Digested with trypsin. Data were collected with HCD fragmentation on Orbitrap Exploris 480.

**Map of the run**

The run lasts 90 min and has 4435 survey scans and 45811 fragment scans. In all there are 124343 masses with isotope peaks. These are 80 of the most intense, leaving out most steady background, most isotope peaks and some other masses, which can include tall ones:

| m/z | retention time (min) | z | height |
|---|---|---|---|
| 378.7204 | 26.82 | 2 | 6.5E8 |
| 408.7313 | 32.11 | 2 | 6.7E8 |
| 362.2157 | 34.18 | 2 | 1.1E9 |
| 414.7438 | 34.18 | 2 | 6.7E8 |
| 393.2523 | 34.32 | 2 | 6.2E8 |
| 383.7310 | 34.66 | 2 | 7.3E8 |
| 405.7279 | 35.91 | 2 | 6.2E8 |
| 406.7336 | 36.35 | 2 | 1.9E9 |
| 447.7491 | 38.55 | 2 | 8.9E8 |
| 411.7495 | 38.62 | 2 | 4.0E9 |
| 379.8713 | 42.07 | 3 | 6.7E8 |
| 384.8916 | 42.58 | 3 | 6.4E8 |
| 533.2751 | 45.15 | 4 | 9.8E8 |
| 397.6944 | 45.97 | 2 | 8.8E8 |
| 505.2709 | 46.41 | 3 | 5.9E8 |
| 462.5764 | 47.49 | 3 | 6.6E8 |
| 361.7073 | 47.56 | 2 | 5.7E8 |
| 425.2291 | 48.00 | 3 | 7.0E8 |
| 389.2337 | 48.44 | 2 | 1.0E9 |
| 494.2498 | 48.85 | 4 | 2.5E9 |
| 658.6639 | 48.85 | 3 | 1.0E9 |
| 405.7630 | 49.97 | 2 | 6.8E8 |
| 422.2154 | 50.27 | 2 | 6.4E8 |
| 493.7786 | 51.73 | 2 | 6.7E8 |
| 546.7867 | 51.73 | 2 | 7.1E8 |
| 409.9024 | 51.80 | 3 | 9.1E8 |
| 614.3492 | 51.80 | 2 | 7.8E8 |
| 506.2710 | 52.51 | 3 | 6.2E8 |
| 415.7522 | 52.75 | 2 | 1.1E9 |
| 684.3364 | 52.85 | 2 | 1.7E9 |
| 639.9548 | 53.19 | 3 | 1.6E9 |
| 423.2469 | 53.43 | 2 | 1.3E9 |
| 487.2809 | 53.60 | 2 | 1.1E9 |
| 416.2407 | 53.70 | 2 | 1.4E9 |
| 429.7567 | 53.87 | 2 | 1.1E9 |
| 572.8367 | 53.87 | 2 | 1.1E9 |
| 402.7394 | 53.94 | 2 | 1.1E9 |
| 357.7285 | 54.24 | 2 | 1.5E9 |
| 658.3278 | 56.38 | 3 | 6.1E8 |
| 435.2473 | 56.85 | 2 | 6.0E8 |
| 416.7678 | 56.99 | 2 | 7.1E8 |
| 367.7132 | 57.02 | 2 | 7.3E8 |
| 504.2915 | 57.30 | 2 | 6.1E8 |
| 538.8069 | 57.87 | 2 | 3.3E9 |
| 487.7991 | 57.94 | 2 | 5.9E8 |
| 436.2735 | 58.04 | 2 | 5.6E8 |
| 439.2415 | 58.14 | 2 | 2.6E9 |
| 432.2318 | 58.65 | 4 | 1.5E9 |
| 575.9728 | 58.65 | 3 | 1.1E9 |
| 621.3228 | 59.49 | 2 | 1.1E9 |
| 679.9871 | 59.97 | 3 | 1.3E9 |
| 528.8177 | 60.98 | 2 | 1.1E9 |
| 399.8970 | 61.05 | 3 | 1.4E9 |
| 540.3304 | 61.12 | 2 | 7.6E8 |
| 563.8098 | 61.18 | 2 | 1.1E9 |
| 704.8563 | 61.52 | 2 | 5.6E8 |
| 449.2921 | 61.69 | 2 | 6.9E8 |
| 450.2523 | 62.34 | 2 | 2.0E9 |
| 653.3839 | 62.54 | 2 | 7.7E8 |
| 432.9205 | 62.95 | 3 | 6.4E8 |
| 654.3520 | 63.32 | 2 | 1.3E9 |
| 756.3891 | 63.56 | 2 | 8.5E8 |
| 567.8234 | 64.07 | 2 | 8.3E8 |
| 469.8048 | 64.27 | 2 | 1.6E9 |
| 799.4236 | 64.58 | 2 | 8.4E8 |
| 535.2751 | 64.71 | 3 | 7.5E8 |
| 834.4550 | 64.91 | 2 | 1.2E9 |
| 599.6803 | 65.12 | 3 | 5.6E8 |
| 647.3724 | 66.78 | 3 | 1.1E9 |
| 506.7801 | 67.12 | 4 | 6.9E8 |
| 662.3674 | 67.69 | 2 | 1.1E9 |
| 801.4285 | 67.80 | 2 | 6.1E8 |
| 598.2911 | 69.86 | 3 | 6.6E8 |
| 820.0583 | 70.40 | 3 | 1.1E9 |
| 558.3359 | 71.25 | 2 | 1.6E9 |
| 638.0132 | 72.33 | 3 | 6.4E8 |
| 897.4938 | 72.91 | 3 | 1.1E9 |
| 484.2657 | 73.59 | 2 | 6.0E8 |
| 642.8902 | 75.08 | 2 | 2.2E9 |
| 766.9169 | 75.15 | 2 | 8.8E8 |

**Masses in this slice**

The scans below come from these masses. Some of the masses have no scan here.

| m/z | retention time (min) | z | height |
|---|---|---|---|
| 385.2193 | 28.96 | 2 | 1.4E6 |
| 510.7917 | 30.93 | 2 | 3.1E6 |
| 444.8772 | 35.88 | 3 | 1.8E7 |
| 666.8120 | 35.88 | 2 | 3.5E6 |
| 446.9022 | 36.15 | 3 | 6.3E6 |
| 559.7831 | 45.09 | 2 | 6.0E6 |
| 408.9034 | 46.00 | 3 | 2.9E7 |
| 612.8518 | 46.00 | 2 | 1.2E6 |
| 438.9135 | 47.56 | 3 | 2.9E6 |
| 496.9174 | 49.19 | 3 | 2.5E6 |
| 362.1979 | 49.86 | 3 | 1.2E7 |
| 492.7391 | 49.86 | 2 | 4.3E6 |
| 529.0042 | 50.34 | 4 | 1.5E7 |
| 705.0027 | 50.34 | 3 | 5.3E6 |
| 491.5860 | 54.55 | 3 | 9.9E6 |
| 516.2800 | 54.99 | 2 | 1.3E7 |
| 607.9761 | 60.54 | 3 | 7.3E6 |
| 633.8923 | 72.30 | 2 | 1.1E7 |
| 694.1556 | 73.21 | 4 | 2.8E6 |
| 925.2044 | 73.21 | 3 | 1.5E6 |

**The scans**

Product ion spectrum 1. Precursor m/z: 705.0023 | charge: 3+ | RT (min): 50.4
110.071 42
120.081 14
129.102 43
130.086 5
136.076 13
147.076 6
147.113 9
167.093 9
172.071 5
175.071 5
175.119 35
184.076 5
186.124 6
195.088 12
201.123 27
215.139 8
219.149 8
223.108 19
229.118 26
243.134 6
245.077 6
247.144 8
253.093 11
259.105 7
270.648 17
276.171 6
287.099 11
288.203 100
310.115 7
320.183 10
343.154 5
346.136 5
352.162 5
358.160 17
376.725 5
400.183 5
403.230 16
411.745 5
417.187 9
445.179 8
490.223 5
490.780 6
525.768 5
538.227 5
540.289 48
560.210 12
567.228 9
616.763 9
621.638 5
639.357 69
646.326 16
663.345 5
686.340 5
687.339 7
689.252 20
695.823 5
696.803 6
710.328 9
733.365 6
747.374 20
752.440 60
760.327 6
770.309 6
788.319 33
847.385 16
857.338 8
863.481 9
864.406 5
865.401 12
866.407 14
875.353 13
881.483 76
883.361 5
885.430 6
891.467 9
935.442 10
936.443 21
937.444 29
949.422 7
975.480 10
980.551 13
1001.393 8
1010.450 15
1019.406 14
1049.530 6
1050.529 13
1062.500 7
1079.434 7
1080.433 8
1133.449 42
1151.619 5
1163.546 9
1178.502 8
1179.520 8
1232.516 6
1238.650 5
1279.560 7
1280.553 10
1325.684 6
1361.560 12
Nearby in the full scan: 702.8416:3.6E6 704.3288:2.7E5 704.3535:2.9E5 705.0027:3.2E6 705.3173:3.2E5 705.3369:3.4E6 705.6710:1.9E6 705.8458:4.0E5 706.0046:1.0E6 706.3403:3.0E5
Peak annotations:
175.119  y1
288.203  y2
403.230  y3
540.289  y4
270.648  y4++
639.357  y5
320.183  y5++
752.440  y6
376.725  y6++
881.483  y7
980.551  y8
490.780  y8++
1151.619  y10
1238.650  y11
1325.684  y12
663.345  y12++
621.638  y17+++
445.179  b4
560.210  b5
689.252  b6
788.319  b7
875.353  b8
1019.406  b10
1133.449  b11
567.228  b11++
1232.516  b12
616.763  b12++
1361.560  b13
863.481  y7-H2O
770.309  b7-H2O
857.338  b8-H2O
1001.393  b10-H2O
223.108  a2
417.187  a4
760.327  a7
147.076  int. SS-CO
167.093  int. GH-CO
172.071  int. GN
175.071  int. SS
195.088  int. GH
201.123  int. EV-CO
215.139  int. EI-CO
229.118  int. EV
243.134  int. EI
245.077  int. DE
253.093  int. HD
259.105  int. SGN
310.115  int. GHD
346.136  int. SSGN
352.162  int. VHD
400.183  int. GNVE
110.071  H immonium
136.076  Y immonium
Interpretation: SYGHDEVSSGNVEIVHDIR
Probability correct: 0.99
Runners-up: none

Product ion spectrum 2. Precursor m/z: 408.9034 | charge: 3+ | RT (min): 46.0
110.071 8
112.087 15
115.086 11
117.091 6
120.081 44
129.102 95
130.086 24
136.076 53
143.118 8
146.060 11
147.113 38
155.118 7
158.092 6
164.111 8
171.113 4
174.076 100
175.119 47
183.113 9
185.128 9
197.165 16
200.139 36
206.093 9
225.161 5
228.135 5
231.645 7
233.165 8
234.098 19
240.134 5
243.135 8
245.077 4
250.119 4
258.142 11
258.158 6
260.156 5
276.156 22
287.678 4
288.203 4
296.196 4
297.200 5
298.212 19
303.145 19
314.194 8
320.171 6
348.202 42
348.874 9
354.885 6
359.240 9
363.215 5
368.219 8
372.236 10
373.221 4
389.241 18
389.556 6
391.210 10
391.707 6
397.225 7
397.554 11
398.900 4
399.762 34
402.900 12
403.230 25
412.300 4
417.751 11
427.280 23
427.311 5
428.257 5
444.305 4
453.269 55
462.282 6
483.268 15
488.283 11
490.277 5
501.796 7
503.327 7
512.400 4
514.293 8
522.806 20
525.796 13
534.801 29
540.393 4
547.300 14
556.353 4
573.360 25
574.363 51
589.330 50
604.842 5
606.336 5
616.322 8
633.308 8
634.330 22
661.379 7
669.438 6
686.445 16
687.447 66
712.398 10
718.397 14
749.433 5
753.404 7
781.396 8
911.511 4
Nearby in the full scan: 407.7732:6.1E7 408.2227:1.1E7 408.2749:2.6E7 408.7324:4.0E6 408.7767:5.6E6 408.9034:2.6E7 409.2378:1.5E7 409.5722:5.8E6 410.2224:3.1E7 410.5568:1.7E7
Peak annotations:
175.119  y1
444.305  y3
368.219  y6++
417.751  y7++
453.269  y8++
320.171  b2
391.210  b3
490.277  b4
547.300  b5
634.330  b6
781.396  b7
525.796  b9++
158.092  y1-NH3
314.194  y2-NH3
427.280  y3-NH3
573.360  y4-H2O
287.678  y4-NH3++
661.379  y5-NH3
718.397  y6-NH3
522.806  y9-NH3++
303.145  b2-NH3
616.322  b6-H2O
363.215  a3
462.282  a4
606.336  a6
753.404  a7
402.900  precursor-H2O+++
403.230  precursor-NH3+++
228.135  int. AVG
112.087  R-NH3 immonium
120.081  F immonium
136.076  Y immonium
Interpretation: YRAVGSFLRR
Probability correct: 0.99
Runners-up: none

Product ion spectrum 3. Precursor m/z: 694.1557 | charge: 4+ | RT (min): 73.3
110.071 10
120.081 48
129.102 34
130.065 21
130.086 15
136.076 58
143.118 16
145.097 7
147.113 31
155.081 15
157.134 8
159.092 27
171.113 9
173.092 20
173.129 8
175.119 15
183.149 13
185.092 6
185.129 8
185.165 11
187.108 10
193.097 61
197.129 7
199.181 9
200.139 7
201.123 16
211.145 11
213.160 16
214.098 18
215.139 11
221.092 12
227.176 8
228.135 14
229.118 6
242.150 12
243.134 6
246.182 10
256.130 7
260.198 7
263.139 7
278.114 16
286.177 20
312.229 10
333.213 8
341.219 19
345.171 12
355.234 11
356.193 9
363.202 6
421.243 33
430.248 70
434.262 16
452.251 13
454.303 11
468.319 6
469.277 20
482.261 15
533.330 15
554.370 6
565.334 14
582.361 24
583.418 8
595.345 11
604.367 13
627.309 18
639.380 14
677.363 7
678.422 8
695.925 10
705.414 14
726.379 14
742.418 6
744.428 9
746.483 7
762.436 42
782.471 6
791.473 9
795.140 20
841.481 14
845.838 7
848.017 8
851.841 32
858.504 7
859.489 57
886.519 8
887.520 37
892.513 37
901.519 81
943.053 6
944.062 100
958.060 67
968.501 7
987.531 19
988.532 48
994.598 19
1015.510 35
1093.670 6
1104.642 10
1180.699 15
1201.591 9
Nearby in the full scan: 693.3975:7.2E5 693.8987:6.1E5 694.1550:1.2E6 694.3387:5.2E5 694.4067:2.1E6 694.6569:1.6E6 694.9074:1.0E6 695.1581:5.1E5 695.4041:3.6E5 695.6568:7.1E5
Peak annotations:
147.113  y1
246.182  y2
333.213  y3
434.262  y4
533.330  y5
604.367  y6
705.414  y7
762.436  y8
859.489  y9
430.248  y9++
795.140  y23+++
851.841  y25+++
221.092  b2
278.114  b3
901.519  b17++
958.060  b18++
129.102  y1-H2O
130.086  y1-NH3
744.428  y8-H2O
841.481  y9-H2O
421.243  y9-H2O++
892.513  b17-H2O++
193.097  a2
256.130  int. PGT
136.076  Y immonium
Interpretation: GYGITLGNSLRRILLSSLPGTAVTSVK
Probability correct: 0.99
Runners-up: none

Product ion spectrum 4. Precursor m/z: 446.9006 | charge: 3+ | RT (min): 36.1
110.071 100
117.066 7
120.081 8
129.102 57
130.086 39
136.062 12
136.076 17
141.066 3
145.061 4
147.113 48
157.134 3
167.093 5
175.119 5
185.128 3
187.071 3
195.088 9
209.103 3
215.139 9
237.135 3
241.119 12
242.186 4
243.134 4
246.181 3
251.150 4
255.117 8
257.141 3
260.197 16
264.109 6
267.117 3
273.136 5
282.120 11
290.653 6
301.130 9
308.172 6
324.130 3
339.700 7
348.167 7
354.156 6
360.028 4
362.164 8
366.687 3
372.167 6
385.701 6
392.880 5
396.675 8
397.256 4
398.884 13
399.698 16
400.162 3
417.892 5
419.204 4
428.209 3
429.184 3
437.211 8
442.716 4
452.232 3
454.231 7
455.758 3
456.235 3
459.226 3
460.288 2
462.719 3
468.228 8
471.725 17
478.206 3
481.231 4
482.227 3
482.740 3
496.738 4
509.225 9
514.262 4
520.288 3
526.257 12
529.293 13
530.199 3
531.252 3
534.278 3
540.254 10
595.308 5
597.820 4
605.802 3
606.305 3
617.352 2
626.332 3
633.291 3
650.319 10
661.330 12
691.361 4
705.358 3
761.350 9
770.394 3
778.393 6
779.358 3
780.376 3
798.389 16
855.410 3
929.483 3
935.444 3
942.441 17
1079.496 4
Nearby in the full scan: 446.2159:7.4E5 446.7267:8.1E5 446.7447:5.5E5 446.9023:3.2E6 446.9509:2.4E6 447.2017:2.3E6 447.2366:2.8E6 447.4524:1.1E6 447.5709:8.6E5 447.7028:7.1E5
Peak annotations:
147.113  y1
260.197  y2
397.256  y3
455.758  y7++
529.293  y8++
597.820  y9++
398.884  y9+++
626.332  y10++
417.892  y10+++
145.061  b2
282.120  b3
429.184  b4
942.441  b8
471.725  b8++
1079.496  b9
540.254  b9++
129.102  y1-H2O
130.086  y1-NH3
242.186  y2-H2O
520.288  y8-H2O++
264.109  b3-H2O
462.719  b8-H2O++
531.252  b9-H2O++
117.066  a2
167.093  int. GH-CO
195.088  int. GH
251.150  int. HL
514.262  int. IRED
110.071  H immonium
120.081  F immonium
Interpretation: SGHFIREDHLK
Probability correct: 0.99
Runners-up: none

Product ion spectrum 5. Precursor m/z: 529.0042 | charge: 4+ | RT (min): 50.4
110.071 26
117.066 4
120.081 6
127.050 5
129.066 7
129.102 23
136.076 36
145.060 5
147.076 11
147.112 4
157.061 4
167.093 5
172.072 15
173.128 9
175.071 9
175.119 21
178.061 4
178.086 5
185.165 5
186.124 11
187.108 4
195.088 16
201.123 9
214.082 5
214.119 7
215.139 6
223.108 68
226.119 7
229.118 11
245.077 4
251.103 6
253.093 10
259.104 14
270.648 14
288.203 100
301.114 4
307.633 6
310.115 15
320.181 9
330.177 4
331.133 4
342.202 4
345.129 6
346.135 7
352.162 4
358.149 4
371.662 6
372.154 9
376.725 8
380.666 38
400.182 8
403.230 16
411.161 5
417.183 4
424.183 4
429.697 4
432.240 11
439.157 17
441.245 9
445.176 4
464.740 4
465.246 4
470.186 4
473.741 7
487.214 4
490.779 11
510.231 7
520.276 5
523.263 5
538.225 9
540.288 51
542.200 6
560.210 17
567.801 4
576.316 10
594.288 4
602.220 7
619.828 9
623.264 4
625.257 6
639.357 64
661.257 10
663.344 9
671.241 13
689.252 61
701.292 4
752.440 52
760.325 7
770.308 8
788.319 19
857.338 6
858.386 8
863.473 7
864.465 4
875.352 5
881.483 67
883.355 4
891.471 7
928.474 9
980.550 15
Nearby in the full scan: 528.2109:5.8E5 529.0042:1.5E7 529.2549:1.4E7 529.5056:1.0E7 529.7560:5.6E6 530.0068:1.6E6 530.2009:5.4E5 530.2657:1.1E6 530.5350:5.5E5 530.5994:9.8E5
Same neutral mass as scan 1, at another charge and at about the same time. Shared peaks include scan 1's y5, y5++, y6, y6++, y7, y8, y8++ and y12++.
Peak annotations:
175.119  y1
288.203  y2
403.230  y3
540.288  y4
270.648  y4++
639.357  y5
320.181  y5++
752.440  y6
376.725  y6++
881.483  y7
441.245  y7++
980.550  y8
490.779  y8++
576.316  y10++
619.828  y11++
663.344  y12++
251.103  b2
560.210  b5
689.252  b6
345.129  b6++
788.319  b7
875.352  b8
523.263  y4-NH3
863.473  y7-H2O
432.240  y7-H2O++
567.801  y10-NH3++
542.200  b5-H2O
671.241  b6-H2O
770.308  b7-H2O
857.338  b8-H2O
223.108  a2
661.257  a6
760.325  a7
117.066  int. SG-CO
127.050  int. SG-H2O
145.060  int. SG
147.076  int. SS-CO
157.061  int. SS-H2O
167.093  int. GH-CO
172.072  int. GN
175.071  int. SS
186.124  int. NV-CO
187.108  int. VS
195.088  int. GH
201.123  int. EV-CO
214.119  int. NV
229.118  int. EV
245.077  int. DE
253.093  int. HD
259.104  int. SGN
310.115  int. GHD
342.202  int. VEI
346.135  int. SSGN
352.162  int. VHD
358.149  int. YGH
400.182  int. GNVE
439.157  int. GHDE
465.246  int. IVHD
110.071  H immonium
136.076  Y immonium
Interpretation: SYGHDEVSSGNVEIVHDIR
Probability correct: 0.99
Runners-up: none

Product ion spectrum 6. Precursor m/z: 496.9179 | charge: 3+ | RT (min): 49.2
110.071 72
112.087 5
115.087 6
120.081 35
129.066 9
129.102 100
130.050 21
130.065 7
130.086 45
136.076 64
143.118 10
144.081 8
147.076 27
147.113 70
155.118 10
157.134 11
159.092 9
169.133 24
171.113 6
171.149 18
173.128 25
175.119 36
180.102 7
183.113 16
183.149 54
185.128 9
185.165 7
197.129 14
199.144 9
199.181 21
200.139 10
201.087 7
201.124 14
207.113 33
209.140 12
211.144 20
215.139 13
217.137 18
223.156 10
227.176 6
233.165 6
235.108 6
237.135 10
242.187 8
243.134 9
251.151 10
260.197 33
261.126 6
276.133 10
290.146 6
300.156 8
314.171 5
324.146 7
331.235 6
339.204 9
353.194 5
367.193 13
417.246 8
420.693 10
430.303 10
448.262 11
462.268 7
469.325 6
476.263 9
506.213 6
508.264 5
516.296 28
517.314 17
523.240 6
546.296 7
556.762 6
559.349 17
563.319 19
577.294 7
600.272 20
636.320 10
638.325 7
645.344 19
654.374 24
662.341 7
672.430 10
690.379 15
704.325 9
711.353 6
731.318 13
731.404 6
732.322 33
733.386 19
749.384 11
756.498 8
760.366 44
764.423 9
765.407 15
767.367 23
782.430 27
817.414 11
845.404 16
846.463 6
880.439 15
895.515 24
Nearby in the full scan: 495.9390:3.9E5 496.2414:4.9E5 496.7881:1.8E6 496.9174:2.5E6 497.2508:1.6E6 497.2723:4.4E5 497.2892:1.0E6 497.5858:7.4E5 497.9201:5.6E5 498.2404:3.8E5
Peak annotations:
147.113  y1
260.197  y2
430.303  y4
559.349  y5
672.430  y6
353.194  b3
129.102  y1-H2O
130.086  y1-NH3
242.187  y2-H2O
110.071  H immonium
Interpretation: KHSDM(+15.99)DSLEAVLK
Probability correct: 0.80
Runners-up: another sequence or form - 0.20

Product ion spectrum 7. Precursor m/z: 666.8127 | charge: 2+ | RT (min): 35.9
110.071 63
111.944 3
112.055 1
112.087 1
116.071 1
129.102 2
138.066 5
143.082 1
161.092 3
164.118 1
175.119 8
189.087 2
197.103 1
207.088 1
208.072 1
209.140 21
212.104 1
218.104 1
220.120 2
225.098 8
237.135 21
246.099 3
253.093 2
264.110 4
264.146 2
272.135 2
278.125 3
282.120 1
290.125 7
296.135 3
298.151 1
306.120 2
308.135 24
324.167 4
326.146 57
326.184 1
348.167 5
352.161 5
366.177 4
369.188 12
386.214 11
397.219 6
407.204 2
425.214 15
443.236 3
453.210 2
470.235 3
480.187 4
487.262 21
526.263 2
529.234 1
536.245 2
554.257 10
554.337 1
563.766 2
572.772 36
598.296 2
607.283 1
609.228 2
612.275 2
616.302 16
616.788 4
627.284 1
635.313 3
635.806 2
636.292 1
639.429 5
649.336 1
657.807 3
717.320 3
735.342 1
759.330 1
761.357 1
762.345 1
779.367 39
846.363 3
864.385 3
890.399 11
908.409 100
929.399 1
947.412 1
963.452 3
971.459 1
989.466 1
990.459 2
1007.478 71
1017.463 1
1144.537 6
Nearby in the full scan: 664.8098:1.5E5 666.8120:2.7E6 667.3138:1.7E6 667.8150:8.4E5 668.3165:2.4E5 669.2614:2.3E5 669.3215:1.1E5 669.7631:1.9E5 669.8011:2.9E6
Peak annotations:
175.119  y1
386.214  y3
487.262  y4
616.302  y5
779.367  y6
908.409  y7
1007.478  y8
1144.537  y9
572.772  y9++
189.087  b2
326.146  b3
425.214  b4
554.257  b5
717.320  b6
846.363  b7
947.412  b8
272.135  y2-NH3
369.188  y3-NH3
470.235  y4-NH3
598.296  y5-H2O
761.357  y6-H2O
762.345  y6-NH3
890.399  y7-H2O
989.466  y8-H2O
990.459  y8-NH3
563.766  y9-H2O++
607.283  y10-H2O++
308.135  b3-H2O
407.204  b4-H2O
536.245  b5-H2O
929.399  b8-H2O
161.092  a2
298.151  a3
397.219  a4
526.263  a5
657.807  precursor-H2O++
197.103  int. SH-CO
207.088  int. SH-H2O
209.140  int. HV-CO
212.104  int. PN
225.098  int. SH
237.135  int. HV
324.167  int. SHV
348.167  int. HVE-H2O
366.177  int. HVE
453.210  int. SHVE
110.071  H immonium
112.087  R-NH3 immonium
Interpretation: TSHVEYETPNR
Probability correct: 0.99
Runners-up: none

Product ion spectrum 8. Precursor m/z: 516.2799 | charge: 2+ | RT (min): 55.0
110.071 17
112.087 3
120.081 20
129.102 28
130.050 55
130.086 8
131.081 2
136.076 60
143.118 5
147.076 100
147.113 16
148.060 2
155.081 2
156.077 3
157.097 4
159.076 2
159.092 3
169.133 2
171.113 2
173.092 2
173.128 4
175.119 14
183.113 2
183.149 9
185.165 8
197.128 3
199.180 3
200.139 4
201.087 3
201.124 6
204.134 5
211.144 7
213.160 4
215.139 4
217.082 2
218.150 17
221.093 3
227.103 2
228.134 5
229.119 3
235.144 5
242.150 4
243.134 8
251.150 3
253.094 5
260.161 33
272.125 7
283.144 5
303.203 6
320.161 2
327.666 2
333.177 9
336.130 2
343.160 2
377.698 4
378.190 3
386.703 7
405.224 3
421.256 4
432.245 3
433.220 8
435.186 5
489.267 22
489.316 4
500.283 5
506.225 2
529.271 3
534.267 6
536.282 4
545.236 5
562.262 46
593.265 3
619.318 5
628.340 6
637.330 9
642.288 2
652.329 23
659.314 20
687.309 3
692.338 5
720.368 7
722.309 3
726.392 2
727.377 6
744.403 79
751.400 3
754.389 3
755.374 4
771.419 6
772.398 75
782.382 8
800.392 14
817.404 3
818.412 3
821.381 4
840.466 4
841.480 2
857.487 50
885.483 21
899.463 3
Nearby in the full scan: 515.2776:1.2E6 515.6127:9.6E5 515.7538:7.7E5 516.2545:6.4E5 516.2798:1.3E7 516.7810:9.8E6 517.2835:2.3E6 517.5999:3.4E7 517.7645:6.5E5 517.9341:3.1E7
Peak annotations:
147.076  y1
260.161  y2
433.220  b3
562.262  b4
659.314  b5
772.398  b6
386.703  b6++
885.483  b7
130.050  y1-NH3
242.150  y2-H2O
243.134  y2-NH3
545.236  b4-NH3
642.288  b5-NH3
754.389  b6-H2O
755.374  b6-NH3
377.698  b6-H2O++
378.190  b6-NH3++
405.224  a3
534.267  a4
744.403  a6
857.487  a7
112.087  R-NH3 immonium
120.081  F immonium
Interpretation: RFEEPILQ
Probability correct: 0.95
Runners-up: none

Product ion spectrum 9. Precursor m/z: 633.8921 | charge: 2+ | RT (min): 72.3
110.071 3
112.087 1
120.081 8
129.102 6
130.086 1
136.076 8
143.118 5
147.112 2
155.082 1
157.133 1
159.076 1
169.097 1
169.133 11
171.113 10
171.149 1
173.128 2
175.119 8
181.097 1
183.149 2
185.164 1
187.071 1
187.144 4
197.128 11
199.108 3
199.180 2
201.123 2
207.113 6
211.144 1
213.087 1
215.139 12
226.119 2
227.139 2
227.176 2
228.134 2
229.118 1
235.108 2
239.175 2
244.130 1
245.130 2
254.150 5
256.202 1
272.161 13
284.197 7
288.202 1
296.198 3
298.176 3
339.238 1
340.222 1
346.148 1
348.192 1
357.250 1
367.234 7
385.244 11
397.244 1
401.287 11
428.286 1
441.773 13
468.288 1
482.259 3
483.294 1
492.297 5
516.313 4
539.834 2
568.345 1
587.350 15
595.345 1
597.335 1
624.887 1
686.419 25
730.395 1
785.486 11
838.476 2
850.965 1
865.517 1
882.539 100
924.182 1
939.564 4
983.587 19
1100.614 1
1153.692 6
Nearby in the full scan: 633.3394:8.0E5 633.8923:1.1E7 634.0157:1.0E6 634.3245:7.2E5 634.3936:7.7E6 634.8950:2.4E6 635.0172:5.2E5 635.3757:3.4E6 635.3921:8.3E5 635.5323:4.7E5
Peak annotations:
175.119  y1
288.202  y2
401.287  y3
516.313  y4
587.350  y5
686.419  y6
785.486  y7
882.539  y8
441.773  y8++
983.587  y9
492.297  y9++
1153.692  y11
171.113  b2
284.197  b3
385.244  b4
865.517  y8-NH3
483.294  y9-H2O++
539.834  y10-H2O++
568.345  y11-H2O++
367.234  b4-H2O
143.118  a2
256.202  a3
357.250  a4
624.887  precursor-H2O++
159.076  int. AD-CO
169.133  int. PV-CO
181.097  int. TP-H2O
187.071  int. AD
187.144  int. IT-CO
197.128  int. PV
199.108  int. TP
199.180  int. IL-CO
201.123  int. DI-CO
215.139  int. IT
227.176  int. IL
229.118  int. DI
254.150  int. GIT-H2O
272.161  int. GIT
296.198  int. PVV
298.176  int. TPV
397.244  int. TPVV
482.259  int. PVVAD
595.345  int. PVVADI
112.087  R-NH3 immonium
Interpretation: LGITPVVADILR
Probability correct: 0.99
Runners-up: none

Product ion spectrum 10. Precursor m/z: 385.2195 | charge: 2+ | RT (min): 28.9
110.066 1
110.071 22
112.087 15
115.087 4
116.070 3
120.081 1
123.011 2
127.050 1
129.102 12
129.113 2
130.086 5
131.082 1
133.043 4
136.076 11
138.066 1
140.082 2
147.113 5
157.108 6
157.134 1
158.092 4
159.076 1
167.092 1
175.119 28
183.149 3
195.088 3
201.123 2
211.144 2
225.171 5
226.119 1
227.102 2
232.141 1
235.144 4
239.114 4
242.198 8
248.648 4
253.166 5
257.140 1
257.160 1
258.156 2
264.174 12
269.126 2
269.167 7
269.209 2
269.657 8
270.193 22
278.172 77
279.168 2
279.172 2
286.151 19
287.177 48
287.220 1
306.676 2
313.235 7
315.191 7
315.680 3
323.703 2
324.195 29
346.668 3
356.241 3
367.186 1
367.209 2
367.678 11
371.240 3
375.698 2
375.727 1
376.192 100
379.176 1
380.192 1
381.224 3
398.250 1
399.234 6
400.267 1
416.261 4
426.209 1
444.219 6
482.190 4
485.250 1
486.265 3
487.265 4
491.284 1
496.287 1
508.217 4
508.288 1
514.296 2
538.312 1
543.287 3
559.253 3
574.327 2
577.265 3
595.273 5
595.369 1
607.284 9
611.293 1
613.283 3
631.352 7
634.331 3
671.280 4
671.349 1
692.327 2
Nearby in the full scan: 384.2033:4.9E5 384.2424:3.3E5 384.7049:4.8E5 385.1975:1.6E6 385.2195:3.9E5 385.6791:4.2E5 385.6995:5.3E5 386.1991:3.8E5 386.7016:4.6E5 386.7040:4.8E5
Peak annotations: no ion series assigned
Interpretation: unassigned

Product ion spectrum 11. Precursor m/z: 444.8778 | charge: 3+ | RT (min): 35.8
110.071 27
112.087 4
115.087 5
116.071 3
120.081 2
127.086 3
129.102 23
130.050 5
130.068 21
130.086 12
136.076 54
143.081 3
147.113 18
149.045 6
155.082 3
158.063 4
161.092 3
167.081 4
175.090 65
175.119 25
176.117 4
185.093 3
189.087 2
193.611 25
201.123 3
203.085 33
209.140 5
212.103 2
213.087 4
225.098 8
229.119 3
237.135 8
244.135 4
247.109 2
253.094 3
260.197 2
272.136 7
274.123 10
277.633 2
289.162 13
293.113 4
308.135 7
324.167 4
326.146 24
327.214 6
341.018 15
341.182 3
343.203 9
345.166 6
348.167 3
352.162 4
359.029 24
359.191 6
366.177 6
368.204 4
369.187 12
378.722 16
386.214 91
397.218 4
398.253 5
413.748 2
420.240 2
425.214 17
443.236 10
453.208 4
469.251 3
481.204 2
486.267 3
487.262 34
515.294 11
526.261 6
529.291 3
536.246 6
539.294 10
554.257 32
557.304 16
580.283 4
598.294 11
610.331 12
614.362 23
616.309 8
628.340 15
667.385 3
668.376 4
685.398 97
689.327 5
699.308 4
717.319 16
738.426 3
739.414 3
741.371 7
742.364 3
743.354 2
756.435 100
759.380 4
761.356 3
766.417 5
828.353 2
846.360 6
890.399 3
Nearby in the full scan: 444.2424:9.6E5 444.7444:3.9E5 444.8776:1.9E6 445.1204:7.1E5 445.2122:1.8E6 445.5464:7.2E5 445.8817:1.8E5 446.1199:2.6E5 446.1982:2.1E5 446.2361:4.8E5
The same neutral mass as scan 7, at another charge and at about the same time. Shared peaks include that scan's b4, b5, b6, b7, y1, y3, y4 and y5.
Peak annotations:
175.119  y1
289.162  y2
386.214  y3
193.611  y3++
487.262  y4
244.135  y4++
616.309  y5
189.087  b2
326.146  b3
425.214  b4
554.257  b5
277.633  b5++
717.319  b6
846.360  b7
272.136  y2-NH3
368.204  y3-H2O
369.187  y3-NH3
469.251  y4-H2O
598.294  y5-H2O
761.356  y6-H2O
890.399  y7-H2O
308.135  b3-H2O
536.246  b5-H2O
699.308  b6-H2O
828.353  b7-H2O
161.092  a2
397.218  a4
526.261  a5
689.327  a6
324.167  int. SHV
348.167  int. HVE-H2O
366.177  int. HVE
453.208  int. SHVE
110.071  H immonium
112.087  R-NH3 immonium
136.076  Y immonium
Interpretation: TSHVEYETPNR
Probability correct: 0.99
Runners-up: none

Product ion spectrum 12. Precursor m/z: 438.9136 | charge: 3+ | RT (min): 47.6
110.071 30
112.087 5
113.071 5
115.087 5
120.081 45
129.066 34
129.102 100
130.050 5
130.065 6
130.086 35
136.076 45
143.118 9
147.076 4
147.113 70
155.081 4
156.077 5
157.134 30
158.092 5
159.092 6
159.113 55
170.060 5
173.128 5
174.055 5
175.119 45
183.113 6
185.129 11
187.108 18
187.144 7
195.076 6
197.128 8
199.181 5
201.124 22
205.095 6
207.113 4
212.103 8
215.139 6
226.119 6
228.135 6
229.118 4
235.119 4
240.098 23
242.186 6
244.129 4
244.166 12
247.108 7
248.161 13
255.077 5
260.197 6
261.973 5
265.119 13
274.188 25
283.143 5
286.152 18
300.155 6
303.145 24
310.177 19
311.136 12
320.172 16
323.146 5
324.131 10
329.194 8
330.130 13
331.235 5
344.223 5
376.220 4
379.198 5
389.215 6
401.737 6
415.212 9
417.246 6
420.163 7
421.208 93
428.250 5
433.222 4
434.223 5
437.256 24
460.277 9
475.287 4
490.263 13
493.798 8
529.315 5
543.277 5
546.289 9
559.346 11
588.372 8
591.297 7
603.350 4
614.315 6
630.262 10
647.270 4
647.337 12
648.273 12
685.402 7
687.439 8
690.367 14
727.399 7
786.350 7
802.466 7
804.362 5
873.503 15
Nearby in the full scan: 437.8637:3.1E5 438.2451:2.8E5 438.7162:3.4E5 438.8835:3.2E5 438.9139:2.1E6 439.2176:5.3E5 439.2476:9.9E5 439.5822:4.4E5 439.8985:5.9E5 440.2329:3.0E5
Peak annotations:
147.113  y1
260.197  y2
331.235  y3
460.277  y4
559.346  y5
687.439  y6
344.223  y6++
802.466  y7
401.737  y7++
873.503  y8
437.256  y8++
493.798  y9++
529.315  y10++
129.102  y1-H2O
130.086  y1-NH3
242.186  y2-H2O
428.250  y8-H2O++
240.098  b2-H2O
311.136  b3-H2O
Interpretation: EQAIADKVEAIK
Probability correct: 0.99
Runners-up: none

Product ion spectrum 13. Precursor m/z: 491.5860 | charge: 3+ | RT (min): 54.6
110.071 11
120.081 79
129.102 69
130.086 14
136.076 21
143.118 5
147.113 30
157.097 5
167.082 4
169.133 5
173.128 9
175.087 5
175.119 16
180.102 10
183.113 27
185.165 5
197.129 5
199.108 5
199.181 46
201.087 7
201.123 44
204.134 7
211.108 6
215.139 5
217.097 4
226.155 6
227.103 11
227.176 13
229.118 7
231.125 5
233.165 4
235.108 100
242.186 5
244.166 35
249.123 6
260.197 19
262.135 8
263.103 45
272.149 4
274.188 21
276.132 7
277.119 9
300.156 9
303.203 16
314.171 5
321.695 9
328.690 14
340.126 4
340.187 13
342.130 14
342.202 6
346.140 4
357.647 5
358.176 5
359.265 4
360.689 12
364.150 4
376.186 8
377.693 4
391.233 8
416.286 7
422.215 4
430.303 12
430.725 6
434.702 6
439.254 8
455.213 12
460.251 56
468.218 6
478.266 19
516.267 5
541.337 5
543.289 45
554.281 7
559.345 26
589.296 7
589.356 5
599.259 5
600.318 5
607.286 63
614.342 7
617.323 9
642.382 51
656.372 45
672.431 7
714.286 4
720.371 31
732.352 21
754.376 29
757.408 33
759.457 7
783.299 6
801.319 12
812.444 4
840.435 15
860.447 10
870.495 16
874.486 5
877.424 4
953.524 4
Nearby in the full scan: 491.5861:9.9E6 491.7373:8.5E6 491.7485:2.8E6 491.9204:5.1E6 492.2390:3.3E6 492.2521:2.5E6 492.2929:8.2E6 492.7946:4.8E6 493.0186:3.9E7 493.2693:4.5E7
Peak annotations:
147.113  y1
260.197  y2
359.265  y3
430.303  y4
559.345  y5
672.431  y6
759.457  y7
874.486  y8
468.218  b4
599.259  b5
714.286  b6
357.647  b6++
801.319  b7
607.286  b11++
129.102  y1-H2O
130.086  y1-NH3
242.186  y2-H2O
541.337  y5-H2O
110.071  H immonium
Interpretation: KHSDMDSLEAVLK
Probability correct: 0.99
Runners-up: none

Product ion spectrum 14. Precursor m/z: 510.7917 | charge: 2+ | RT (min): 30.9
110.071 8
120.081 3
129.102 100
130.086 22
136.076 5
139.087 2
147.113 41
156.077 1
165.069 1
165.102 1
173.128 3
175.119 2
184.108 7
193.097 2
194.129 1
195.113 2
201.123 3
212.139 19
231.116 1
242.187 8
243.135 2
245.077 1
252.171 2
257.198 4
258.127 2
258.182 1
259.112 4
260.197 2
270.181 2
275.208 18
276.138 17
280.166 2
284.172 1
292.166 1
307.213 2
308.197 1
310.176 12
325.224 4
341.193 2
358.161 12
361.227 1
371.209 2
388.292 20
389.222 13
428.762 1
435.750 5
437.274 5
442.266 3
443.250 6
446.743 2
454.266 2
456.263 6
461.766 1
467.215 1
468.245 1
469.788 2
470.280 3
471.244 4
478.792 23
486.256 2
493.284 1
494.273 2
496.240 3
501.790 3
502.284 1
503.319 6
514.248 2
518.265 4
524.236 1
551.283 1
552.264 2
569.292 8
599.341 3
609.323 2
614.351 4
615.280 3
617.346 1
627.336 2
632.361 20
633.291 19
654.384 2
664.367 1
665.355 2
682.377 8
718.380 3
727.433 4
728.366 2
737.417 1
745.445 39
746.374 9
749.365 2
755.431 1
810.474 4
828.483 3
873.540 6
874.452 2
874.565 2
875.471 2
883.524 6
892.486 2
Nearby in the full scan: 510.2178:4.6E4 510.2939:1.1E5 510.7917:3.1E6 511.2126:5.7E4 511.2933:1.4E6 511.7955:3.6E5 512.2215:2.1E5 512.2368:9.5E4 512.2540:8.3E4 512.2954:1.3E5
Peak annotations: no ion series assigned
Interpretation: no confident match

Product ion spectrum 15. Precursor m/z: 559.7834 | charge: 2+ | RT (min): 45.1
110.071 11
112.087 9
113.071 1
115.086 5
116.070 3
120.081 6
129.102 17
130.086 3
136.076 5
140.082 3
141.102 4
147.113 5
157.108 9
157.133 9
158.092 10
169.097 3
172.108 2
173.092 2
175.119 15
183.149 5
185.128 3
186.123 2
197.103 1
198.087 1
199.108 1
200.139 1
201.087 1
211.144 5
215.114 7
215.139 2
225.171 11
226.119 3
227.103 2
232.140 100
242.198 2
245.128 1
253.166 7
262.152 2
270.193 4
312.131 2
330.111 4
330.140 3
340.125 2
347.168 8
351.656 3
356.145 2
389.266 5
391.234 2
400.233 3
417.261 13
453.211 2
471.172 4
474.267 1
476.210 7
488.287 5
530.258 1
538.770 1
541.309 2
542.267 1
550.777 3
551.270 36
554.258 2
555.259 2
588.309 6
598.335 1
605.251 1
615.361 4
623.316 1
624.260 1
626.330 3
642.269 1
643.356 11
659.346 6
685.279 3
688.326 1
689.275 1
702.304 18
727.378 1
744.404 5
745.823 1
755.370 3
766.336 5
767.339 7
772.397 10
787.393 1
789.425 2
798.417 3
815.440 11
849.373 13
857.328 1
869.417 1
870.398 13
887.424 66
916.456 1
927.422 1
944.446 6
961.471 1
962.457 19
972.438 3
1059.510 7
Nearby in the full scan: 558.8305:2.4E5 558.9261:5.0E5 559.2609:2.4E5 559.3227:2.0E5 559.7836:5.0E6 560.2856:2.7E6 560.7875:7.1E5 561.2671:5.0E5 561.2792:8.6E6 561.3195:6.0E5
Peak annotations:
175.119  y1
232.140  y2
347.168  y3
476.210  y4
605.251  y5
702.304  y6
351.656  y6++
849.373  y7
962.457  y8
270.193  b2
417.261  b3
643.356  b5
772.397  b6
887.424  b7
944.446  b8
157.108  y1-H2O
158.092  y1-NH3
215.114  y2-NH3
330.140  y3-NH3
685.279  y6-NH3
253.166  b2-NH3
400.233  b3-NH3
626.330  b5-NH3
755.370  b6-NH3
869.417  b7-H2O
870.398  b7-NH3
927.422  b8-NH3
242.198  a2
389.266  a3
615.361  a5
744.404  a6
916.456  a8
550.777  precursor-H2O++
551.270  precursor-NH3++
199.108  int. PE-CO
227.103  int. PE
245.128  int. FP
356.145  int. PEE
471.172  int. PEED
112.087  R-NH3 immonium
120.081  F immonium
Interpretation: RLFPEEDGR
Probability correct: 0.99
Runners-up: none

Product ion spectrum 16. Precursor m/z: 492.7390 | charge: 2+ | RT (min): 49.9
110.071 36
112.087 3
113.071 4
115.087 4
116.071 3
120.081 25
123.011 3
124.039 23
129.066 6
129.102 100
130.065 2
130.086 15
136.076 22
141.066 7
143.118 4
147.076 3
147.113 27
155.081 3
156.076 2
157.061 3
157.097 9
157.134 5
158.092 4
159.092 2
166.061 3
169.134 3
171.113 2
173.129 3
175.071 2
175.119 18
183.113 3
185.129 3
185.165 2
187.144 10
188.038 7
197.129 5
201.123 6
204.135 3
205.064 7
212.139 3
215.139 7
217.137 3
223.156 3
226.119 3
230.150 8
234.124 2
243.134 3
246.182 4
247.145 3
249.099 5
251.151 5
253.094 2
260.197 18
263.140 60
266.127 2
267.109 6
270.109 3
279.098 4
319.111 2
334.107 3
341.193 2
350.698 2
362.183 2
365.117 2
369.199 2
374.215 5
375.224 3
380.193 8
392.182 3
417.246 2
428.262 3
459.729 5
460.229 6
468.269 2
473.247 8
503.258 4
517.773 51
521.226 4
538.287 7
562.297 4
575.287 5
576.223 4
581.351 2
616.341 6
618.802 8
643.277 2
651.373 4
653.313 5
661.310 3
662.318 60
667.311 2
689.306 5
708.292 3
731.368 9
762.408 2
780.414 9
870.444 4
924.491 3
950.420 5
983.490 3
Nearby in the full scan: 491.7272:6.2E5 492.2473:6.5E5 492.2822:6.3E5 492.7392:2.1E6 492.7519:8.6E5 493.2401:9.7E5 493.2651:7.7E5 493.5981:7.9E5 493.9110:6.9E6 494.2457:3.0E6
Peak annotations:
147.113  y1
260.197  y2
375.224  y3
538.287  y4
651.373  y5
780.414  y6
205.064  b2
334.107  b3
129.102  y1-H2O
130.086  y1-NH3
762.408  y6-H2O
141.066  b2-CH4SO
270.109  b3-CH4SO
136.076  Y immonium
Interpretation: GM(+15.99)ELYDIK
Probability correct: 0.90
Runners-up: none

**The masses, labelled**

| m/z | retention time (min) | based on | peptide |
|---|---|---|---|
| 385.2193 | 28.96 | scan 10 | not assigned |
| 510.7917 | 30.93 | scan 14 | not assigned |
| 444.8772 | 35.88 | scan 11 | TSHVEYETPNR |
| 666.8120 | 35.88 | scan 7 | TSHVEYETPNR |
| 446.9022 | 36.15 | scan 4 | SGHFIREDHLK |
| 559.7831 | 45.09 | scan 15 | RLFPEEDGR |
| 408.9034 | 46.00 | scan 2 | YRAVGSFLRR |
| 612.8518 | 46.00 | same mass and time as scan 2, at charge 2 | YRAVGSFLRR |
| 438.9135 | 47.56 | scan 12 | EQAIADKVEAIK |
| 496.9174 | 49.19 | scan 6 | KHSDM(+15.99)DSLEAVLK (uncertain) |
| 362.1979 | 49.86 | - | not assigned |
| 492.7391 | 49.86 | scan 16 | GM(+15.99)ELYDIK |
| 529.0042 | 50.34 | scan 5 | SYGHDEVSSGNVEIVHDIR |
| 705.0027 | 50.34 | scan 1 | SYGHDEVSSGNVEIVHDIR |
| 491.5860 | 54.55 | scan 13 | KHSDMDSLEAVLK |
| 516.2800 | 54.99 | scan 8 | RFEEPILQ |
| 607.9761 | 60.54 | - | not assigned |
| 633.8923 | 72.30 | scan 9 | LGITPVVADILR |
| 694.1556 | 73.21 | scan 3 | GYGITLGNSLRRILLSSLPGTAVTSVK |
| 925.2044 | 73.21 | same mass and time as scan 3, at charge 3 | GYGITLGNSLRRILLSSLPGTAVTSVK |